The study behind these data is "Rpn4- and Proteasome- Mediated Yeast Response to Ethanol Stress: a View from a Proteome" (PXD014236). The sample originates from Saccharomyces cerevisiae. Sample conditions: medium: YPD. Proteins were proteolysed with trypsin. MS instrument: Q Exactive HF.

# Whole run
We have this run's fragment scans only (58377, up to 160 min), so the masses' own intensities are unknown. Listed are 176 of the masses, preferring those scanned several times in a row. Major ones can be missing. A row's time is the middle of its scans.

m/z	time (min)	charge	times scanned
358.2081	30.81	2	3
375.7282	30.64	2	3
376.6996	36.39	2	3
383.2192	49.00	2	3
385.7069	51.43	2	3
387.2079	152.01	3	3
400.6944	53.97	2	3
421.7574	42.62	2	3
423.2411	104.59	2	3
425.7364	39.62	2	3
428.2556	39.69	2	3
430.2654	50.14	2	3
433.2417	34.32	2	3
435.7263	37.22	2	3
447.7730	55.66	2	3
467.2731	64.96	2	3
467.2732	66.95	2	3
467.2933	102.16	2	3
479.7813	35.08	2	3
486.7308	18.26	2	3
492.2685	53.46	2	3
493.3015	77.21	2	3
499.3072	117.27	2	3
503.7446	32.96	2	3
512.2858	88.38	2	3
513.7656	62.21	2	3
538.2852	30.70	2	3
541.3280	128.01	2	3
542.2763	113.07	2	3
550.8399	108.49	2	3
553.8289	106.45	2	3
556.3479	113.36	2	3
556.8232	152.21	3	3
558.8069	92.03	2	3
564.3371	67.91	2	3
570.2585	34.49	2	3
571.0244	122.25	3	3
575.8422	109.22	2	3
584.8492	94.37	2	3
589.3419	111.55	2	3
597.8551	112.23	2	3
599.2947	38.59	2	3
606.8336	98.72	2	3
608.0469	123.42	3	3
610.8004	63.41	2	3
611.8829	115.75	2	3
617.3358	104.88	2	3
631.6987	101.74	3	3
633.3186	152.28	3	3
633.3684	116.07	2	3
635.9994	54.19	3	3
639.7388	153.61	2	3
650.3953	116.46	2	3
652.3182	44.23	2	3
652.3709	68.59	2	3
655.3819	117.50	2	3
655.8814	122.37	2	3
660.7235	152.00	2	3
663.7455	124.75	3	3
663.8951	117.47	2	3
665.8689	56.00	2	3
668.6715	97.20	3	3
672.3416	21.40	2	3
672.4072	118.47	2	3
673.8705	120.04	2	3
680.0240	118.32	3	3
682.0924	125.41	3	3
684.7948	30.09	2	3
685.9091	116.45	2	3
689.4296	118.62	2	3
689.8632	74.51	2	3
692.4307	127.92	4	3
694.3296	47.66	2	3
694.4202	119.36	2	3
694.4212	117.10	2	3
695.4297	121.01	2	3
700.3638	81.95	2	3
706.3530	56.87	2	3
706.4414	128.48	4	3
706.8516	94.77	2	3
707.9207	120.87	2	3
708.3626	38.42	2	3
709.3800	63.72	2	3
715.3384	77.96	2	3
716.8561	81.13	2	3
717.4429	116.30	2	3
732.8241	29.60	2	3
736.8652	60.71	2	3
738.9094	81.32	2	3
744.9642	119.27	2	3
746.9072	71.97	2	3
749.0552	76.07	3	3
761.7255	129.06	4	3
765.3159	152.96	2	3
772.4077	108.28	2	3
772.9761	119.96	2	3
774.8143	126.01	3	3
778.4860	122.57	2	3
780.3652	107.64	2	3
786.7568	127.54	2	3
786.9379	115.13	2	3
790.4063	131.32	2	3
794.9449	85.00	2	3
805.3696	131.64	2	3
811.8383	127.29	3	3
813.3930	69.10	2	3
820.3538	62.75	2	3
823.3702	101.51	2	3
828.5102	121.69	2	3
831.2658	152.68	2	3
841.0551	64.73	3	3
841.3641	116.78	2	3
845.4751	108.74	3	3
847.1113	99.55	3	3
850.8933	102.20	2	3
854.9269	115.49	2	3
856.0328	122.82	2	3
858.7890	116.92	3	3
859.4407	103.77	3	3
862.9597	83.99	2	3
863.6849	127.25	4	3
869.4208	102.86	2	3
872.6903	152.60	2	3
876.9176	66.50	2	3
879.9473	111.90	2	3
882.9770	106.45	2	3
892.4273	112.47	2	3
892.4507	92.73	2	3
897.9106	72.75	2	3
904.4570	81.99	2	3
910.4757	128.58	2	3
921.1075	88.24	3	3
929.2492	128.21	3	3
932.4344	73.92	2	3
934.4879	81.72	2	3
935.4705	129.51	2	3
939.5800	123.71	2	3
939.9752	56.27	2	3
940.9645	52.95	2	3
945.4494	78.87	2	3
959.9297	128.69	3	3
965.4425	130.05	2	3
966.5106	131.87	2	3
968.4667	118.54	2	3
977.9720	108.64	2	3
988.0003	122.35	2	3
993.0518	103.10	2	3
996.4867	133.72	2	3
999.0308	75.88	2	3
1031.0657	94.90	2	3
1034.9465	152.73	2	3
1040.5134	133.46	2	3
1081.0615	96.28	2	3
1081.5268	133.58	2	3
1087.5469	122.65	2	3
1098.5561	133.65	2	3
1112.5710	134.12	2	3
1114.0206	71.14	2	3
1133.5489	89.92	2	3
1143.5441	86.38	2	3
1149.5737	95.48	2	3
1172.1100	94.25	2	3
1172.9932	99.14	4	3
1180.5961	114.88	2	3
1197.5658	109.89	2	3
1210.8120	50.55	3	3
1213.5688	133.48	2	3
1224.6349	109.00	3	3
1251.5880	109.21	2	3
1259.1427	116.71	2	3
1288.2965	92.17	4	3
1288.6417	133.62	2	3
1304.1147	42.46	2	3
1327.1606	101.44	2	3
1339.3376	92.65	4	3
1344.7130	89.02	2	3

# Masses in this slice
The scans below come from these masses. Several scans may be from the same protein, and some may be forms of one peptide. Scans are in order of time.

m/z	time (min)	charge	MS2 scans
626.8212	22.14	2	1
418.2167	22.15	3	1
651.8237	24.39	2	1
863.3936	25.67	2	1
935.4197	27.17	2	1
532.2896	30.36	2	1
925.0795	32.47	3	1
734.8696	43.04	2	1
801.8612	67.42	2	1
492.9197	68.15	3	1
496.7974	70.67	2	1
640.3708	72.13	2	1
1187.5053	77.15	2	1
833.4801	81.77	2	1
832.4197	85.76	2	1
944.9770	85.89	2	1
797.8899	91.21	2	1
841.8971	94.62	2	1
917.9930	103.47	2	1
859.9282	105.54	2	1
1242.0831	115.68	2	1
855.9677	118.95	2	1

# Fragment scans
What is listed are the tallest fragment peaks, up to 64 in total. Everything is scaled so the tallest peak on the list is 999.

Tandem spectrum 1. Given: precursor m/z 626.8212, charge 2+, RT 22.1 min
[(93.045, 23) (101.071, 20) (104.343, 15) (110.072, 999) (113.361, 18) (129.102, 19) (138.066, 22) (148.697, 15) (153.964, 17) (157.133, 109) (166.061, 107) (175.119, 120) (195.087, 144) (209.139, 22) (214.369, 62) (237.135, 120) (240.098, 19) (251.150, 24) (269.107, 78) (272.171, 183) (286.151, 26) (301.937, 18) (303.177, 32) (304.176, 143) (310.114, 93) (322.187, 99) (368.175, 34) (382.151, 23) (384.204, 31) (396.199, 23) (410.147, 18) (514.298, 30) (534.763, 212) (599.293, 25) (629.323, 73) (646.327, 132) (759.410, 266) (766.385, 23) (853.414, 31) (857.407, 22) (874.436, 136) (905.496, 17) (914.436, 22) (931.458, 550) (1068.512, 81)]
Rank 1: AIHGDLSQQQR
Probability: 0.99
Labelled peaks: immonium Q = 101.071, immonium H = 110.072, a2 = 157.133, y1 = 175.119, int. HG = 195.087, int. IH = 251.150, y2-NH3 = 286.151, y2 = 303.177, b3-H2O = 304.176, int. HGD = 310.114, b3 = 322.187, y9²⁺ = 534.763, y5 = 646.327, y6 = 759.410, y7-NH3 = 857.407, y7 = 874.436, y8-NH3 = 914.436, y8 = 931.458, y9 = 1068.512

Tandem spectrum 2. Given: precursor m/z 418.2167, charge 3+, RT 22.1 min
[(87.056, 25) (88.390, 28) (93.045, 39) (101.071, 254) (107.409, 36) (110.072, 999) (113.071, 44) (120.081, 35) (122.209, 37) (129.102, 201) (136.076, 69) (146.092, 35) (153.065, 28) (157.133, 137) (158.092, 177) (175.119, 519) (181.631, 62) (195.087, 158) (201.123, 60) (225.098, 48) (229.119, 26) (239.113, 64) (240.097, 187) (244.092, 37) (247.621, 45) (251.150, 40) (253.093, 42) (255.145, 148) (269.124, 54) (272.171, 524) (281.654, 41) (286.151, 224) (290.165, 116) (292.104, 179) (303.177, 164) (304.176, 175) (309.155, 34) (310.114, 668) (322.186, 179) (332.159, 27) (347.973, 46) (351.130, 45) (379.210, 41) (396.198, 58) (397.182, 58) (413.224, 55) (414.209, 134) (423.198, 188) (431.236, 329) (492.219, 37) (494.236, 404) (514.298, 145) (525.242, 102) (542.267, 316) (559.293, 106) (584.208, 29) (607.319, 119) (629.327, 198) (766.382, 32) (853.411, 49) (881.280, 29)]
Same neutral mass as scan 1, at another charge and at about the same time. Shared peaks include that scan's b3, y1 and y2.
Rank 1: AIHGDLSQQQR
Probability: 0.99
Labelled peaks: immonium Q = 101.071, immonium H = 110.072, a2 = 157.133, y1-NH3 = 158.092, y1 = 175.119, int. HG = 195.087, int. LS = 201.123, int. DL = 229.119, b5²⁺ = 247.621, int. IH = 251.150, y2-NH3 = 286.151, y2 = 303.177, b3-H2O = 304.176, int. HGD = 310.114, b3 = 322.186, b4 = 379.210, y3-H2O = 413.224, y3-NH3 = 414.209, int. IHGD = 423.198, y3 = 431.236, b5 = 494.236, y4-NH3 = 542.267, y4 = 559.293, b6 = 607.319

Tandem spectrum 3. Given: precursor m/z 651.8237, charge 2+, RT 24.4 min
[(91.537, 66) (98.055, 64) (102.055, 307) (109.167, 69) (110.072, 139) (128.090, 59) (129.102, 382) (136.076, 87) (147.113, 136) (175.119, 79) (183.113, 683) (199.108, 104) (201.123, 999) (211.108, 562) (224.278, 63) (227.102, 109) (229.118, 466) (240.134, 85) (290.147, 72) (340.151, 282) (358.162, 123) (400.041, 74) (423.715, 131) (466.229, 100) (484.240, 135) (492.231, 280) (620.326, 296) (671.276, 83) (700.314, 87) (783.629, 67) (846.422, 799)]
Rank 1: EVEVPEKESEK
Probability: 0.99
Labelled peaks: a1 = 102.055, y1-H2O = 129.102, y1 = 147.113, int. PE-CO = 199.108, a2 = 201.123, b2-H2O = 211.108, int. PE = 227.102, b2 = 229.118, b3-H2O = 340.151, b3 = 358.162, y7²⁺ = 423.715, int. PEKE = 484.240, y4 = 492.231, y5 = 620.326, int. PEKESE = 700.314, y7 = 846.422

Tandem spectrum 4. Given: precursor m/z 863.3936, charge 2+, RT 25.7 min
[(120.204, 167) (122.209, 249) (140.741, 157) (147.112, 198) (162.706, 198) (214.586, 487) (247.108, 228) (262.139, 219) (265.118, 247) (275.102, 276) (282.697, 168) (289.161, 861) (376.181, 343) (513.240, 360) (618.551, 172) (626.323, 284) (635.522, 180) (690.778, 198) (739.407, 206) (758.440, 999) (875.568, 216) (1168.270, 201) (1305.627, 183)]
Rank 1: EYQGDQEHIIHNDK
Probability: 0.99
Labelled peaks: y1 = 147.112, y2 = 262.139, a2 = 265.118, b2-H2O = 275.102, y3 = 376.181, y4 = 513.240, y5 = 626.323, y6 = 739.407

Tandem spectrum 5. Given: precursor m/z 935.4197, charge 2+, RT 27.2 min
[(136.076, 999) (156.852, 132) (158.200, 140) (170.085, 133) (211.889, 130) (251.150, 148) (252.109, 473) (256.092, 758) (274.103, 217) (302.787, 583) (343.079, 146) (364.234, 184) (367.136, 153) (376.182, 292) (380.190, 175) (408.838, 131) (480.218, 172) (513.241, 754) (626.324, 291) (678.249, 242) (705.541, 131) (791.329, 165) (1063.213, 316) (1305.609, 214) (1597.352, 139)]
Against scan 4, the neutral mass is about 144.05 Da heavier. The peaks in common include that scan's y3, y4 and y5.
Rank 1: GSEYQGDQEHIIHNDK
Probability: 0.90
Labelled peaks: immonium Y = 136.076, int. HI = 251.150, int. HN = 252.109, b3-H2O = 256.092, b3 = 274.103, int. HII = 364.234, int. HND = 367.136, y3 = 376.182, int. EHI = 380.190, int. IHND = 480.218, y4 = 513.241, y5 = 626.324, y11 = 1305.609

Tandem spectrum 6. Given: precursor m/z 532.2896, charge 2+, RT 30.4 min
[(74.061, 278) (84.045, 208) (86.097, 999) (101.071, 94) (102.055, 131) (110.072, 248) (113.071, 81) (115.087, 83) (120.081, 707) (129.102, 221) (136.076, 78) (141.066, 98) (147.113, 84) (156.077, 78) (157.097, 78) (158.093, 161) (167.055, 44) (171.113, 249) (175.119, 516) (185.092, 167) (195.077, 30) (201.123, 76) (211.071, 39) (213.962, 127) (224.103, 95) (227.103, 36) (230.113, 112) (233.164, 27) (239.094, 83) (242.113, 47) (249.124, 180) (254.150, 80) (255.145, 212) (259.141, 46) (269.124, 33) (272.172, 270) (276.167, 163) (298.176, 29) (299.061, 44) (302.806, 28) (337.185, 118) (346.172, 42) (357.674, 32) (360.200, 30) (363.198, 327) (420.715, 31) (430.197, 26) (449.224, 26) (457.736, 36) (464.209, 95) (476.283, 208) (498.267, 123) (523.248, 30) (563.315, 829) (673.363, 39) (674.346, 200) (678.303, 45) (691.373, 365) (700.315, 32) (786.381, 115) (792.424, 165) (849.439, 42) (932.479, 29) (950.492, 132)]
Rank 1: LGTTQSISTR
Probability: 0.99
Labelled peaks: immonium T = 74.061, immonium Q-NH3 = 84.045, immonium L/I = 86.097, immonium Q = 101.071, y1-NH3 = 158.093, b2 = 171.113, y1 = 175.119, int. SI = 201.123, int. TQ = 230.113, b3-H2O = 254.150, y2-NH3 = 259.141, y2 = 276.167, y6-H2O²⁺ = 337.185, y3-NH3 = 346.172, y3 = 363.198, y4 = 476.283, y5 = 563.315, y6-H2O = 673.363, y6-NH3 = 674.346, y6 = 691.373, y7 = 792.424, y9-H2O = 932.479, y9 = 950.492

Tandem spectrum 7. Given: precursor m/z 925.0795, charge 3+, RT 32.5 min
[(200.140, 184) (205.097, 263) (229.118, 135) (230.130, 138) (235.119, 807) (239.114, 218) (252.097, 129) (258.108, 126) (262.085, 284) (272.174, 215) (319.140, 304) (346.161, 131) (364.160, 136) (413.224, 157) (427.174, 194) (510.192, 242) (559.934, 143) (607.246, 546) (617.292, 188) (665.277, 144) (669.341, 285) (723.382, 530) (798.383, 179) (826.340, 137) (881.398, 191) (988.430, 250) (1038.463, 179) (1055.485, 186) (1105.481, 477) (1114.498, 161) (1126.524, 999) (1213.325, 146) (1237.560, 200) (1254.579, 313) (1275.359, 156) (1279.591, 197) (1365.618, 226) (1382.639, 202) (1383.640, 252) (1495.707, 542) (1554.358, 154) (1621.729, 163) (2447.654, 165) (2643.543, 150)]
Rank 1: GFNLDPHEQDTHQQAQEEQQHTR
Probability: 0.90
Labelled peaks: b2 = 205.097, b3 = 319.140, int. PHE = 364.160, y3 = 413.224, int. HEQD = 510.192, int. PHEQD = 607.246, y5 = 669.341, y6 = 798.383, b17²⁺ = 988.430, b9 = 1038.463, y8 = 1055.485, y18-NH3²⁺ = 1105.481, y9 = 1126.524, y10-NH3 = 1237.560, y10 = 1254.579, y11-NH3 = 1365.618, y11 = 1382.639, y11 isotope = 1383.640

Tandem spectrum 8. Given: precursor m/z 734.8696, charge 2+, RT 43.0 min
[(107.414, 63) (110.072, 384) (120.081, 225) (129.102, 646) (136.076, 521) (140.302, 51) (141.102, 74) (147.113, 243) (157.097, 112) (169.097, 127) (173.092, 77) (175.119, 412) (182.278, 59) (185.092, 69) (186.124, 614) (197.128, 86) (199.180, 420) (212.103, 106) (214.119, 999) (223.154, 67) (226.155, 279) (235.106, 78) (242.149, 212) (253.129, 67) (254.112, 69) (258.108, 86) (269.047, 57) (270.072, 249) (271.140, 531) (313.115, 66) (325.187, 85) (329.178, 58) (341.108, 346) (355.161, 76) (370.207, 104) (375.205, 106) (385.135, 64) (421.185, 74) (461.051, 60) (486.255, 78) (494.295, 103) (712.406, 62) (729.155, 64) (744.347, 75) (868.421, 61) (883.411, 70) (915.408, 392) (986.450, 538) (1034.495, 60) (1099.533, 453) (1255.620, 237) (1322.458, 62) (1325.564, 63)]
Rank 1: NVGVLAGNSVHMDR
Probability: 0.99
Labelled peaks: immonium H = 110.072, int. VG-CO = 129.102, int. VG = 157.097, y1 = 175.119, a2 = 186.124, b2 = 214.119, int. LAG = 242.149, b3-H2O = 253.129, b3-NH3 = 254.112, b3 = 271.140, b4 = 370.207, y3 = 421.185, y6 = 744.347, y8 = 915.408, y9 = 986.450, y10 = 1099.533, y12 = 1255.620

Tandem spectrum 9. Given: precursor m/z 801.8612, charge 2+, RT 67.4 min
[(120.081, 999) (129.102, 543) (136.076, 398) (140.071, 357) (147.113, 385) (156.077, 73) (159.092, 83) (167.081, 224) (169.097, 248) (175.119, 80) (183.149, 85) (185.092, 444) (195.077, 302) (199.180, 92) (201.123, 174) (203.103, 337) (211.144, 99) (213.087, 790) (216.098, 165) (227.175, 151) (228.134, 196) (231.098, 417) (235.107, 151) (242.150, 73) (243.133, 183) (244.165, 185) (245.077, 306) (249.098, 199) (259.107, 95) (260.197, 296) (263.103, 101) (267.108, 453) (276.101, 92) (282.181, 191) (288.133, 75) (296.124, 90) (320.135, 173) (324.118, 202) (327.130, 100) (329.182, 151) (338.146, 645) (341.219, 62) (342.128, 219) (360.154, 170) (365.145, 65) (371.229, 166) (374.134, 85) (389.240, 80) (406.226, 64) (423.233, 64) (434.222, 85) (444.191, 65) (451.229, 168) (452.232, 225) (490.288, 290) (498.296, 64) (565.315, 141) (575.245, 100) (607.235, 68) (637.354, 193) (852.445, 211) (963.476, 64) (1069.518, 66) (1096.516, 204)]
Rank 1: ETEFDESQFTEIK
Probability: 0.99
Labelled peaks: immonium F = 120.081, y1-H2O = 129.102, y1 = 147.113, a2 = 203.103, b2-H2O = 213.087, b2 = 231.098, y2 = 260.197, b3-H2O = 342.128, y3-H2O = 371.229, y3 = 389.240, y4 = 490.288, y5 = 637.354, y7 = 852.445, y8-H2O = 963.476, y9 = 1096.516

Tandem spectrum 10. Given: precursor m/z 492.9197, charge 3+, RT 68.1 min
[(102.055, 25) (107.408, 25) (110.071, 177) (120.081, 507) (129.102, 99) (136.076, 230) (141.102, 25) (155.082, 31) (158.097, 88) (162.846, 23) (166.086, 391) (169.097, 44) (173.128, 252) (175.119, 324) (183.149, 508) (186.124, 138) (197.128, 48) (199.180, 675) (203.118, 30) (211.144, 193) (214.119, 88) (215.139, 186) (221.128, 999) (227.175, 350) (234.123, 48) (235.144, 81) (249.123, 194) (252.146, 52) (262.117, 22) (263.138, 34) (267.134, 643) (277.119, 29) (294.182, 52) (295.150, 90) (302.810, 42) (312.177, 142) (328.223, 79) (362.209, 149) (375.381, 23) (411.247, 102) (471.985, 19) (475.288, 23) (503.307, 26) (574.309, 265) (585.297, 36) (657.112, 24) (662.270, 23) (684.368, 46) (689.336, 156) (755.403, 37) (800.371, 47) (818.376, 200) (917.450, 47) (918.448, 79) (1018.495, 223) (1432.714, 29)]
Rank 1: TFPLTVEDYVHR
Probability: 0.99
Labelled peaks: immonium E = 102.055, immonium H = 110.071, immonium F = 120.081, immonium Y = 136.076, y1 = 175.119, int. PL-CO = 183.149, int. LT-H2O = 197.128, int. PL = 211.144, int. LT = 215.139, a2 = 221.128, int. YV-CO = 235.144, b2 = 249.123, int. YV = 263.138, y2-NH3 = 295.150, y2 = 312.177, y3 = 411.247, y4 = 574.309, y5 = 689.336, y6-H2O = 800.371, y6 = 818.376, y7 = 917.450, y8 = 1018.495

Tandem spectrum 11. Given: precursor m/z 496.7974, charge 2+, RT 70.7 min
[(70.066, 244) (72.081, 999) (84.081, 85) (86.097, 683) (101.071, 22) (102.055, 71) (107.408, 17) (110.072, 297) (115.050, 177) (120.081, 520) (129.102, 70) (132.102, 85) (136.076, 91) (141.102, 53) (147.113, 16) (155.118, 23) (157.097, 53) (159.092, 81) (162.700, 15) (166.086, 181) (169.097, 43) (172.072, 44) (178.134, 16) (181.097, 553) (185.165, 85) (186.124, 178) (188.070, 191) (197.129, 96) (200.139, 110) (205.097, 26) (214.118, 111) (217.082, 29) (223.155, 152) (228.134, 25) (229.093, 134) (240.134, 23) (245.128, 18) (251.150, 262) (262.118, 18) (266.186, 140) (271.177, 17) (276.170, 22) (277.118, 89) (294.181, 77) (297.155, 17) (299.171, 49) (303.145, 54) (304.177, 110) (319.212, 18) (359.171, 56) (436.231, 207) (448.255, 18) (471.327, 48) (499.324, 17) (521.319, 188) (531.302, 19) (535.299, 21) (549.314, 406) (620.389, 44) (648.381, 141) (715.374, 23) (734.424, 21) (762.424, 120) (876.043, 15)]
Rank 1: HLAGGLVNVL
Probability: 0.99
Labelled peaks: immonium V = 72.081, immonium L/I = 86.097, immonium H = 110.072, int. GG = 115.050, y1 = 132.102, int. VN-CO = 186.124, int. VN = 214.118, a2 = 223.155, int. GGL = 228.134, b2 = 251.150, int. LAGG = 299.171, b3-H2O = 304.177, b5 = 436.231, a6 = 521.319, b6-H2O = 531.302, b6 = 549.314, a7 = 620.389, b7 = 648.381, b8 = 762.424

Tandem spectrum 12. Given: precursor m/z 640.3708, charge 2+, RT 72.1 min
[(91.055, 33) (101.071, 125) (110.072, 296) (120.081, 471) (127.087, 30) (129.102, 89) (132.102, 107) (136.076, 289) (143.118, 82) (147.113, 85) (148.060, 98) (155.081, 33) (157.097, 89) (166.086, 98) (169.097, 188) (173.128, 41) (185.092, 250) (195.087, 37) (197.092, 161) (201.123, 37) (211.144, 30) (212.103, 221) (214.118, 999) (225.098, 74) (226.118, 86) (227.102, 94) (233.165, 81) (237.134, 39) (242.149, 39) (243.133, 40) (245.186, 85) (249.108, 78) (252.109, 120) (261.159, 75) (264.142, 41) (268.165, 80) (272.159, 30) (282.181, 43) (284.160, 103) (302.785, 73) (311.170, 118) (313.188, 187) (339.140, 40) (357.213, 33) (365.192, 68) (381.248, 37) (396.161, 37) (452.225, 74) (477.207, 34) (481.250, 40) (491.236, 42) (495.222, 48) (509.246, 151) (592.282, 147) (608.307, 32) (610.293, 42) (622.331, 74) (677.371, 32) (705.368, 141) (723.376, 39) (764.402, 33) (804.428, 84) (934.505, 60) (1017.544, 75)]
Rank 1: VNVIGGHSGITII
Probability: 0.99
Labelled peaks: immonium H = 110.072, y1 = 132.102, b2-NH3 = 197.092, b2 = 214.118, y2 = 245.186, int. GGH = 252.109, int. GIT = 272.159, b3 = 313.188, int. GGHS = 339.140, int. IGGH = 365.192, b7 = 677.371, b8 = 764.402, b10 = 934.505, b11-H2O = 1017.544

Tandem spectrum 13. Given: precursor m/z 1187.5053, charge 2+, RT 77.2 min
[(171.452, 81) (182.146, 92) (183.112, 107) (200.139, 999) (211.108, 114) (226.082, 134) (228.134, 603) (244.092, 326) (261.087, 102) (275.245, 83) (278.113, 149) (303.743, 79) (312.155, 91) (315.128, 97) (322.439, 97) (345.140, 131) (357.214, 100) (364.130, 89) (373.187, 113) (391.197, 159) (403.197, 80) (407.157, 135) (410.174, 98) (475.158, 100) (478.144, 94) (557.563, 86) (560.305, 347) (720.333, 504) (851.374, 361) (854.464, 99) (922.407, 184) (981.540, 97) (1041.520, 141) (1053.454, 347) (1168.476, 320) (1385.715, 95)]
Rank 1: NIYNETENEVDMAMC(cam)GEQVK
Probability: 0.90
Labelled peaks: a2 = 200.139, b2-NH3 = 211.108, int. NE-H2O = 226.082, b2 = 228.134, int. NE = 244.092, int. YN = 278.113, int. GEQ = 315.128, int. NET = 345.140, y3-NH3 = 357.214, b3-H2O = 373.187, b3 = 391.197, int. YNE = 407.157, int. C(cam)GEQ = 475.158, int. MC(cam)GE = 478.144, y5 = 560.305, y6 = 720.333, y7 = 851.374, y8 = 922.407, y9 = 1053.454, y10 = 1168.476

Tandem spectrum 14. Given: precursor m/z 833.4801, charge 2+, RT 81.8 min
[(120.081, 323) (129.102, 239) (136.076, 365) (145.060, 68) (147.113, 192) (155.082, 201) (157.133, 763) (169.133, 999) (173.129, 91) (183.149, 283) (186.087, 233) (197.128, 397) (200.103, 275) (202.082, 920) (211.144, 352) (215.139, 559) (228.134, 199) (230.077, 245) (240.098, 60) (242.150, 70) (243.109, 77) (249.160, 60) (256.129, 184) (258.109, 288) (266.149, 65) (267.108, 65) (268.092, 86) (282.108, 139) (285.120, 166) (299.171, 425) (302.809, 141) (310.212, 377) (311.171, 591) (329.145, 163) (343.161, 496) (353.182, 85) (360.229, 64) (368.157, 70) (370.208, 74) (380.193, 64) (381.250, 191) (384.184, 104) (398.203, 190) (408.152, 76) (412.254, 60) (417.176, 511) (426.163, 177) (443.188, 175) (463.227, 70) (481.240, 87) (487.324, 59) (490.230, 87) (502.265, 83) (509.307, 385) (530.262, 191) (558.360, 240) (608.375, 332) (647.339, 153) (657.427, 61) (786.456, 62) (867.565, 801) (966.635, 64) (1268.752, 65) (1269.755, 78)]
Rank 1: SNPVNSTVPIVAQVLK
Probability: 0.99
Labelled peaks: y1-H2O = 129.102, y1 = 147.113, b2 = 202.082, b3-NH3 = 282.108, a4 = 370.208, b4-H2O = 380.193, b4 = 398.203, y4 = 487.324, y5 = 558.360, y6 = 657.427, y8 = 867.565, y9 = 966.635, y12 = 1268.752, y12 isotope = 1269.755

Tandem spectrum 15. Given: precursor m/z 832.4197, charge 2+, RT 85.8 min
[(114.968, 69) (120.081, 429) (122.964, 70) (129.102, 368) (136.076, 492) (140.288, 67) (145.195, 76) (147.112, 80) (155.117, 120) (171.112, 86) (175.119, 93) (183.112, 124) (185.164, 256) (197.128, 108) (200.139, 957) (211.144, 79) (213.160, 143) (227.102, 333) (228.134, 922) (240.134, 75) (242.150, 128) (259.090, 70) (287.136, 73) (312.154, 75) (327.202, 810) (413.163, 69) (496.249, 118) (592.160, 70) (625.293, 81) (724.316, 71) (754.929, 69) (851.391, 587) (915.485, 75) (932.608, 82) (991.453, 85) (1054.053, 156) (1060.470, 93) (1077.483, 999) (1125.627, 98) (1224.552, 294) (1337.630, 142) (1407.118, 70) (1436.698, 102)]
Rank 1: NIVLFPEPEESFSR
Probability: 0.99
Labelled peaks: immonium F = 120.081, y1 = 175.119, int. IV-CO = 185.164, a2 = 200.139, int. IV = 213.160, int. PE = 227.102, b2 = 228.134, int. EE = 259.090, b3 = 327.202, y4 = 496.249, y5 = 625.293, y7 = 851.391, y9-NH3 = 1060.470, y9 = 1077.483, y10 = 1224.552, y11 = 1337.630, y12 = 1436.698

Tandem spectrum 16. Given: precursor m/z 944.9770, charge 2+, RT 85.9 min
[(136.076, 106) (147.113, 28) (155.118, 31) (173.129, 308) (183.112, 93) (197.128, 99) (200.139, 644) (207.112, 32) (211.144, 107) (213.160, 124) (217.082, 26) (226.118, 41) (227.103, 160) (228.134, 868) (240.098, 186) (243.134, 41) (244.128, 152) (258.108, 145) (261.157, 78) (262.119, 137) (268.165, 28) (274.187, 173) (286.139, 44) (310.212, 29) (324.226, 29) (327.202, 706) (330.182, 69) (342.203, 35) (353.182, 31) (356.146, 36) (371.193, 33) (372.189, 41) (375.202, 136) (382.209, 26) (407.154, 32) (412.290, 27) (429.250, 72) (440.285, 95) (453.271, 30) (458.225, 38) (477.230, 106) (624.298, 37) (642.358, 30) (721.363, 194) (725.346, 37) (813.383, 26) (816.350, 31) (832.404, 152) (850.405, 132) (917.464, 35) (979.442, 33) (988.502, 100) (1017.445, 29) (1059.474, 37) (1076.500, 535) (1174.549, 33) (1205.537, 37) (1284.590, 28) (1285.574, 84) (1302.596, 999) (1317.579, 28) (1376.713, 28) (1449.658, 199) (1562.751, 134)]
Compared with scan 15, this peptide measures about 225.11 Da heavier. The peaks in common include that scan's b2 and b3. Moved by the same mass: scan 15's y4 to 721.363 (y6 here), y5 to 850.405 (y7 here), y7 to 1076.500 (y9 here), y9 to 1302.596 (y11 here), y10 to 1449.658 (y12 here).
Rank 1: NIVLFPEPEESFSRPQ
Probability: 0.99
Labelled peaks: a2 = 200.139, int. IV = 213.160, int. ES = 217.082, y2-H2O = 226.118, y2-NH3 = 227.103, b2 = 228.134, y2 = 244.128, int. LF = 261.157, b3 = 327.202, int. EPE = 356.146, a4 = 412.290, b4 = 440.285, y6 = 721.363, y12²⁺ = 725.346, y7-H2O = 832.404, y7 = 850.405, y8 = 979.442, y9-NH3 = 1059.474, y9 = 1076.500, y10 = 1205.537, y11-H2O = 1284.590, y11-NH3 = 1285.574, y11 = 1302.596, y12 = 1449.658, y13 = 1562.751

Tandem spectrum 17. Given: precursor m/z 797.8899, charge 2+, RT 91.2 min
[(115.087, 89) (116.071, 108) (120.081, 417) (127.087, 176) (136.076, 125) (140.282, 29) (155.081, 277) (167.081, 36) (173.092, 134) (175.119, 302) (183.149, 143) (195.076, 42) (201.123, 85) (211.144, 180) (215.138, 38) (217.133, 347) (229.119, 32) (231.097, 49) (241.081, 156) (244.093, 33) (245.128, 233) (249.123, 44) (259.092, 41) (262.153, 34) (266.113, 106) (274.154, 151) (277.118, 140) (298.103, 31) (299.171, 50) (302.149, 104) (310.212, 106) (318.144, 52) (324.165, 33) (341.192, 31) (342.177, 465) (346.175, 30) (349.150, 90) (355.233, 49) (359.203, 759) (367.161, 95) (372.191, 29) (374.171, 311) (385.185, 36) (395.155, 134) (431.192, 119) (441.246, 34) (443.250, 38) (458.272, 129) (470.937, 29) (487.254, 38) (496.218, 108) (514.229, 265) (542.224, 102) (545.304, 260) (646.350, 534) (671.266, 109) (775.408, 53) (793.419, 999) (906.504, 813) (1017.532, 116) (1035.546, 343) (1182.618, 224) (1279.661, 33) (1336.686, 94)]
Rank 1: EEGPFELFTSVPSR
Probability: 0.99
Labelled peaks: immonium F = 120.081, int. GP-CO = 127.087, int. GP = 155.081, y1 = 175.119, int. PF-CO = 217.133, a2 = 231.097, b2-H2O = 241.081, int. PF = 245.128, int. FT = 249.123, b2 = 259.092, y2 = 262.153, int. FE = 277.118, b3-H2O = 298.103, int. GPF = 302.149, y3-H2O = 341.192, y3-NH3 = 342.177, y3 = 359.203, int. PFE = 374.171, b4-H2O = 395.155, int. EGPF = 431.192, y4-NH3 = 441.246, y4 = 458.272, int. PFEL = 487.254, b5-H2O = 542.224, y5 = 545.304, y6 = 646.350, b6-H2O = 671.266, y7-H2O = 775.408, y7 = 793.419, y8 = 906.504, y9-H2O = 1017.532, y9 = 1035.546, y10 = 1182.618, y11 = 1279.661, y12 = 1336.686

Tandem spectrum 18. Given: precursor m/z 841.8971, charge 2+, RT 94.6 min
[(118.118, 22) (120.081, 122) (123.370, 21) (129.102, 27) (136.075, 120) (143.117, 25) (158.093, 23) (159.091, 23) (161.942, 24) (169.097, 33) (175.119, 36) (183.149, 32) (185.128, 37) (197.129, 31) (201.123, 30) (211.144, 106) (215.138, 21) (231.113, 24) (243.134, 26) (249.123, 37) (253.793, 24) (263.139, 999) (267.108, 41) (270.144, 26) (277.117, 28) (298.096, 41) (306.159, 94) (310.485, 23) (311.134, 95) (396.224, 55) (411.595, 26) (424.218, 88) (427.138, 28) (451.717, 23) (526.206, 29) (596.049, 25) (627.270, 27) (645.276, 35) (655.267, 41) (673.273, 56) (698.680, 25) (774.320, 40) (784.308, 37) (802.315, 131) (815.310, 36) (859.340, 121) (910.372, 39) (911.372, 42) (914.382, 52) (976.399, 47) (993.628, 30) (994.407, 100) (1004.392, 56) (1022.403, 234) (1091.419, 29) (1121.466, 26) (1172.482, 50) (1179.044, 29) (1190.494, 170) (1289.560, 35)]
Rank 1: EFVC(cam)HEGYVSVLPF
Probability: 0.99
Labelled peaks: immonium F = 120.081, immonium Y = 136.075, int. LP-CO = 183.149, int. LP = 211.144, a2 = 249.123, y2 = 263.139, int. HE = 267.108, b2 = 277.117, int. C(cam)H = 298.096, int. C(cam)HE = 427.138, int. VC(cam)HE = 526.206, b11-H2O²⁺ = 645.276, b5-H2O = 655.267, b5 = 673.273, a6 = 774.320, b6-H2O = 784.308, b6 = 802.315, b7 = 859.340, a8 = 994.407, b8-H2O = 1004.392, b8 = 1022.403, b9 = 1121.466, b10-H2O = 1190.494, b11-H2O = 1289.560

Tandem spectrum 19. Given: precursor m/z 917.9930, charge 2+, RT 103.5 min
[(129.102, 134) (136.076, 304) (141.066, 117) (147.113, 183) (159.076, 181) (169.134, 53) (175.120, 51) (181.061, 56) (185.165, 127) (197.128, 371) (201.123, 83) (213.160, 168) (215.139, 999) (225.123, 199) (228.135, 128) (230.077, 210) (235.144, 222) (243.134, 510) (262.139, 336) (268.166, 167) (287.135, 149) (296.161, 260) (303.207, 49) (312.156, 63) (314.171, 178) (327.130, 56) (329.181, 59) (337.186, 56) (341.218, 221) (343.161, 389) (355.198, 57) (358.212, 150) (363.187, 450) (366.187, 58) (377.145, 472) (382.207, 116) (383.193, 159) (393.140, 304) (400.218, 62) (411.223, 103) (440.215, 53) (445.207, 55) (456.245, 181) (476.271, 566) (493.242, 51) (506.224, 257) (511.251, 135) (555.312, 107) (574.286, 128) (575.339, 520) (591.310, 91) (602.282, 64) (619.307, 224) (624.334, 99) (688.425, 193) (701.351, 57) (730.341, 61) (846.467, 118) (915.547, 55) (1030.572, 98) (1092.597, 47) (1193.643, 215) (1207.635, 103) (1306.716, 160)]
Rank 1: ELASQIYDNLIVLTDK
Probability: 0.99
Labelled peaks: y1-H2O = 129.102, immonium Y = 136.076, int. AS-H2O = 141.066, y1 = 147.113, int. AS = 159.076, int. IV-CO = 185.165, int. IV = 213.160, a2 = 215.139, b2-H2O = 225.123, int. NL = 228.135, int. DN = 230.077, b2 = 243.134, y2 = 262.139, int. ASQ = 287.135, b3-H2O = 296.161, b3 = 314.171, int. SQI = 329.181, int. NLI = 341.218, int. DNL = 343.161, y3 = 363.187, b4-H2O = 383.193, int. YDN = 393.140, int. LASQ = 400.218, int. DNLI = 456.245, y4 = 476.271, int. IYDN = 506.224, b5-H2O = 511.251, y5 = 575.339, b6-H2O = 624.334, y6 = 688.425, y8 = 915.547, y9 = 1030.572, y10 = 1193.643, y11 = 1306.716

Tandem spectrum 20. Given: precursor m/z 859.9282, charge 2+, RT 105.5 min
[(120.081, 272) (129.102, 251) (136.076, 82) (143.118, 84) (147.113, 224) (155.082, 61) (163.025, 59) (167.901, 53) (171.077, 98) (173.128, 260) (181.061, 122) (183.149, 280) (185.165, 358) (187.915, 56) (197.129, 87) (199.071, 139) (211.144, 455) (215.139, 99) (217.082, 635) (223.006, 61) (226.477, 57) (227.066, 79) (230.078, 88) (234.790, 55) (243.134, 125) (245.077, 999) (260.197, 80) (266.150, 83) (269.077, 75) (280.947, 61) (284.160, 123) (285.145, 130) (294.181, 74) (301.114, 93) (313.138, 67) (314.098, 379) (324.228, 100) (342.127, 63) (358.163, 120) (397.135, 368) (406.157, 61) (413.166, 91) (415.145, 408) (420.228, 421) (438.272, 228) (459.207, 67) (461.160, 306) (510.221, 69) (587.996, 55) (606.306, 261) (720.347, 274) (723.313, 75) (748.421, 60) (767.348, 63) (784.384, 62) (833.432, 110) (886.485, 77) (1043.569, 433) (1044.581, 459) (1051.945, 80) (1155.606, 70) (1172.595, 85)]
Rank 1: DESTLEPLLNWC(cam)LK via the M+1 peak
Probability: 0.99
Labelled peaks: y1-H2O = 129.102, y1 = 147.113, int. PL-CO = 183.149, int. TL-H2O = 197.129, int. PL = 211.144, int. TL = 215.139, a2 = 217.082, b2-H2O = 227.066, int. LE = 243.134, b2 = 245.077, y2 = 260.197, b3-H2O = 314.098, int. PLL = 324.228, b4-H2O = 415.145, y3 = 420.228, int. PLLN = 438.272, int. NWC(cam) = 461.160, y4 = 606.306, y5 = 720.347, int. PLLNWC(cam) = 784.384, y6 = 833.432, y8 = 1043.569, y8 isotope = 1044.581

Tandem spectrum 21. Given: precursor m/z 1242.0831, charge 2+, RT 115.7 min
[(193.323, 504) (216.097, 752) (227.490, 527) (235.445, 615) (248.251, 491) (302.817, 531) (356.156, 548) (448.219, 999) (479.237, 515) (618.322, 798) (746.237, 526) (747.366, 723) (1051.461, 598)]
Rank 1: SQTGLIDEYEEILEDEGIWDK via the M+1 peak
Probability: 0.60
Labelled peaks: b2 = 216.097, b4-H2O = 356.156, y3 = 448.219, y5 = 618.322, y6 = 747.366

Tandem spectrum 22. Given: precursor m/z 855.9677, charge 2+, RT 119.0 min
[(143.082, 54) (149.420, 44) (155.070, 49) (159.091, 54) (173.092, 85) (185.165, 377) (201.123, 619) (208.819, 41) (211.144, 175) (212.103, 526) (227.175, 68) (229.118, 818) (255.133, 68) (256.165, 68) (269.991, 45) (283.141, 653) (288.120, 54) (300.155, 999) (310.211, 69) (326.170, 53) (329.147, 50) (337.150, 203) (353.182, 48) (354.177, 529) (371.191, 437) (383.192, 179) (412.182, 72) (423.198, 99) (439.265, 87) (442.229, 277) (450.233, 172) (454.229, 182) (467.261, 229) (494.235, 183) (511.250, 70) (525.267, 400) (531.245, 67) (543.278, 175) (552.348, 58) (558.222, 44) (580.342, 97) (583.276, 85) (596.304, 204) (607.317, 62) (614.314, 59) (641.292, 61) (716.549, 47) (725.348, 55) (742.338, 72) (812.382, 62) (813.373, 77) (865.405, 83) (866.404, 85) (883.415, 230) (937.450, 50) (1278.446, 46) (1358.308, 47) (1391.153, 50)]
Rank 1: DLAAATAESAPNAAILVI
Probability: 0.90
Labelled peaks: int. AA = 143.082, int. AT = 173.092, a2 = 201.123, int. PN = 212.103, int. IL = 227.175, b2 = 229.118, int. LAA = 256.165, int. APN = 283.141, int. AES = 288.120, b3 = 300.155, b4-H2O = 353.182, int. APNA = 354.177, b4 = 371.191, b5 = 442.229, int. PNAAI = 467.261, b6-H2O = 525.267, b6 = 543.278, int. PNAAIL = 580.342, b7-H2O = 596.304, b7 = 614.314, b8-H2O = 725.348, b9-H2O = 812.382, b10-H2O = 883.415

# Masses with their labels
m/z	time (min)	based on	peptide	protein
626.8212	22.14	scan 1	AIHGDLSQQQR	DBP3
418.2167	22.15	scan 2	AIHGDLSQQQR	DBP3
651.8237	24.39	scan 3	EVEVPEKESEK	DBP3
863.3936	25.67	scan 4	EYQGDQEHIIHNDK	UTP15
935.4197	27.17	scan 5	GSEYQGDQEHIIHNDK	UTP15
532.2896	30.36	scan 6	LGTTQSISTR	CWH41
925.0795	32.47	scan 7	GFNLDPHEQDTHQQAQEEQQHTR	BCY1
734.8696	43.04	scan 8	NVGVLAGNSVHMDR	REX2
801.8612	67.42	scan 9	ETEFDESQFTEIK	CWH41
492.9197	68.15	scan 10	TFPLTVEDYVHR	DBP3
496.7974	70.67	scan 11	HLAGGLVNVL	DBP3
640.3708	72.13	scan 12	VNVIGGHSGITII	MDH1
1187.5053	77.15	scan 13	NIYNETENEVDMAMC(cam)GEQVK	SUP35
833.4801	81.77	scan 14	SNPVNSTVPIVAQVLK	MDH1
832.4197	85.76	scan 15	NIVLFPEPEESFSR	BCY1
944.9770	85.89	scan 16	NIVLFPEPEESFSRPQ	BCY1
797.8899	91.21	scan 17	EEGPFELFTSVPSR	CWH41
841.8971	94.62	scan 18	EFVC(cam)HEGYVSVLPF	CWH41
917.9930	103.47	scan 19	ELASQIYDNLIVLTDK	DBP3
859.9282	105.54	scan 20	DESTLEPLLNWC(cam)LK via the M+1 peak	UTP15
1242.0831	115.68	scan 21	SQTGLIDEYEEILEDEGIWDK via the M+1 peak (uncertain)	CWH41, if the peptide is right
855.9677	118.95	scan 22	DLAAATAESAPNAAILVI	MDH1

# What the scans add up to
- Scans 1, 2, 3, 10, 11 and 19: 5 peptides of ATP-dependent RNA helicase DBP3 (DBP3, P20447). These scans cover residues 54-64, 193-208, 388-398, 435-446 and 469-478 of its 523 residues.
- Scans 4, 5 and 20: 3 peptides of U3 small nucleolar RNA-associated protein 15 (UTP15, Q04305). These scans cover residues 363-378 and 435-448 of its 513 residues.
- Scans 6, 9, 17 and 18: 4 peptides of Mannosyl-oligosaccharide glucosidase (CWH41, P53008). These scans cover residues 311-320, 384-396, 402-415 and 682-695 of its 833 residues. Scan 21 may belong here too.
- Scans 7, 15 and 16: 3 peptides of cAMP-dependent protein kinase regulatory subunit (BCY1, P07278). These scans cover residues 58-73 and 104-126 of its 416 residues.
- Scans 12, 14 and 22: 3 peptides of Malate dehydrogenase, mitochondrial (MDH1, P17505). These scans cover residues 118-151 and 189-201 of its 334 residues.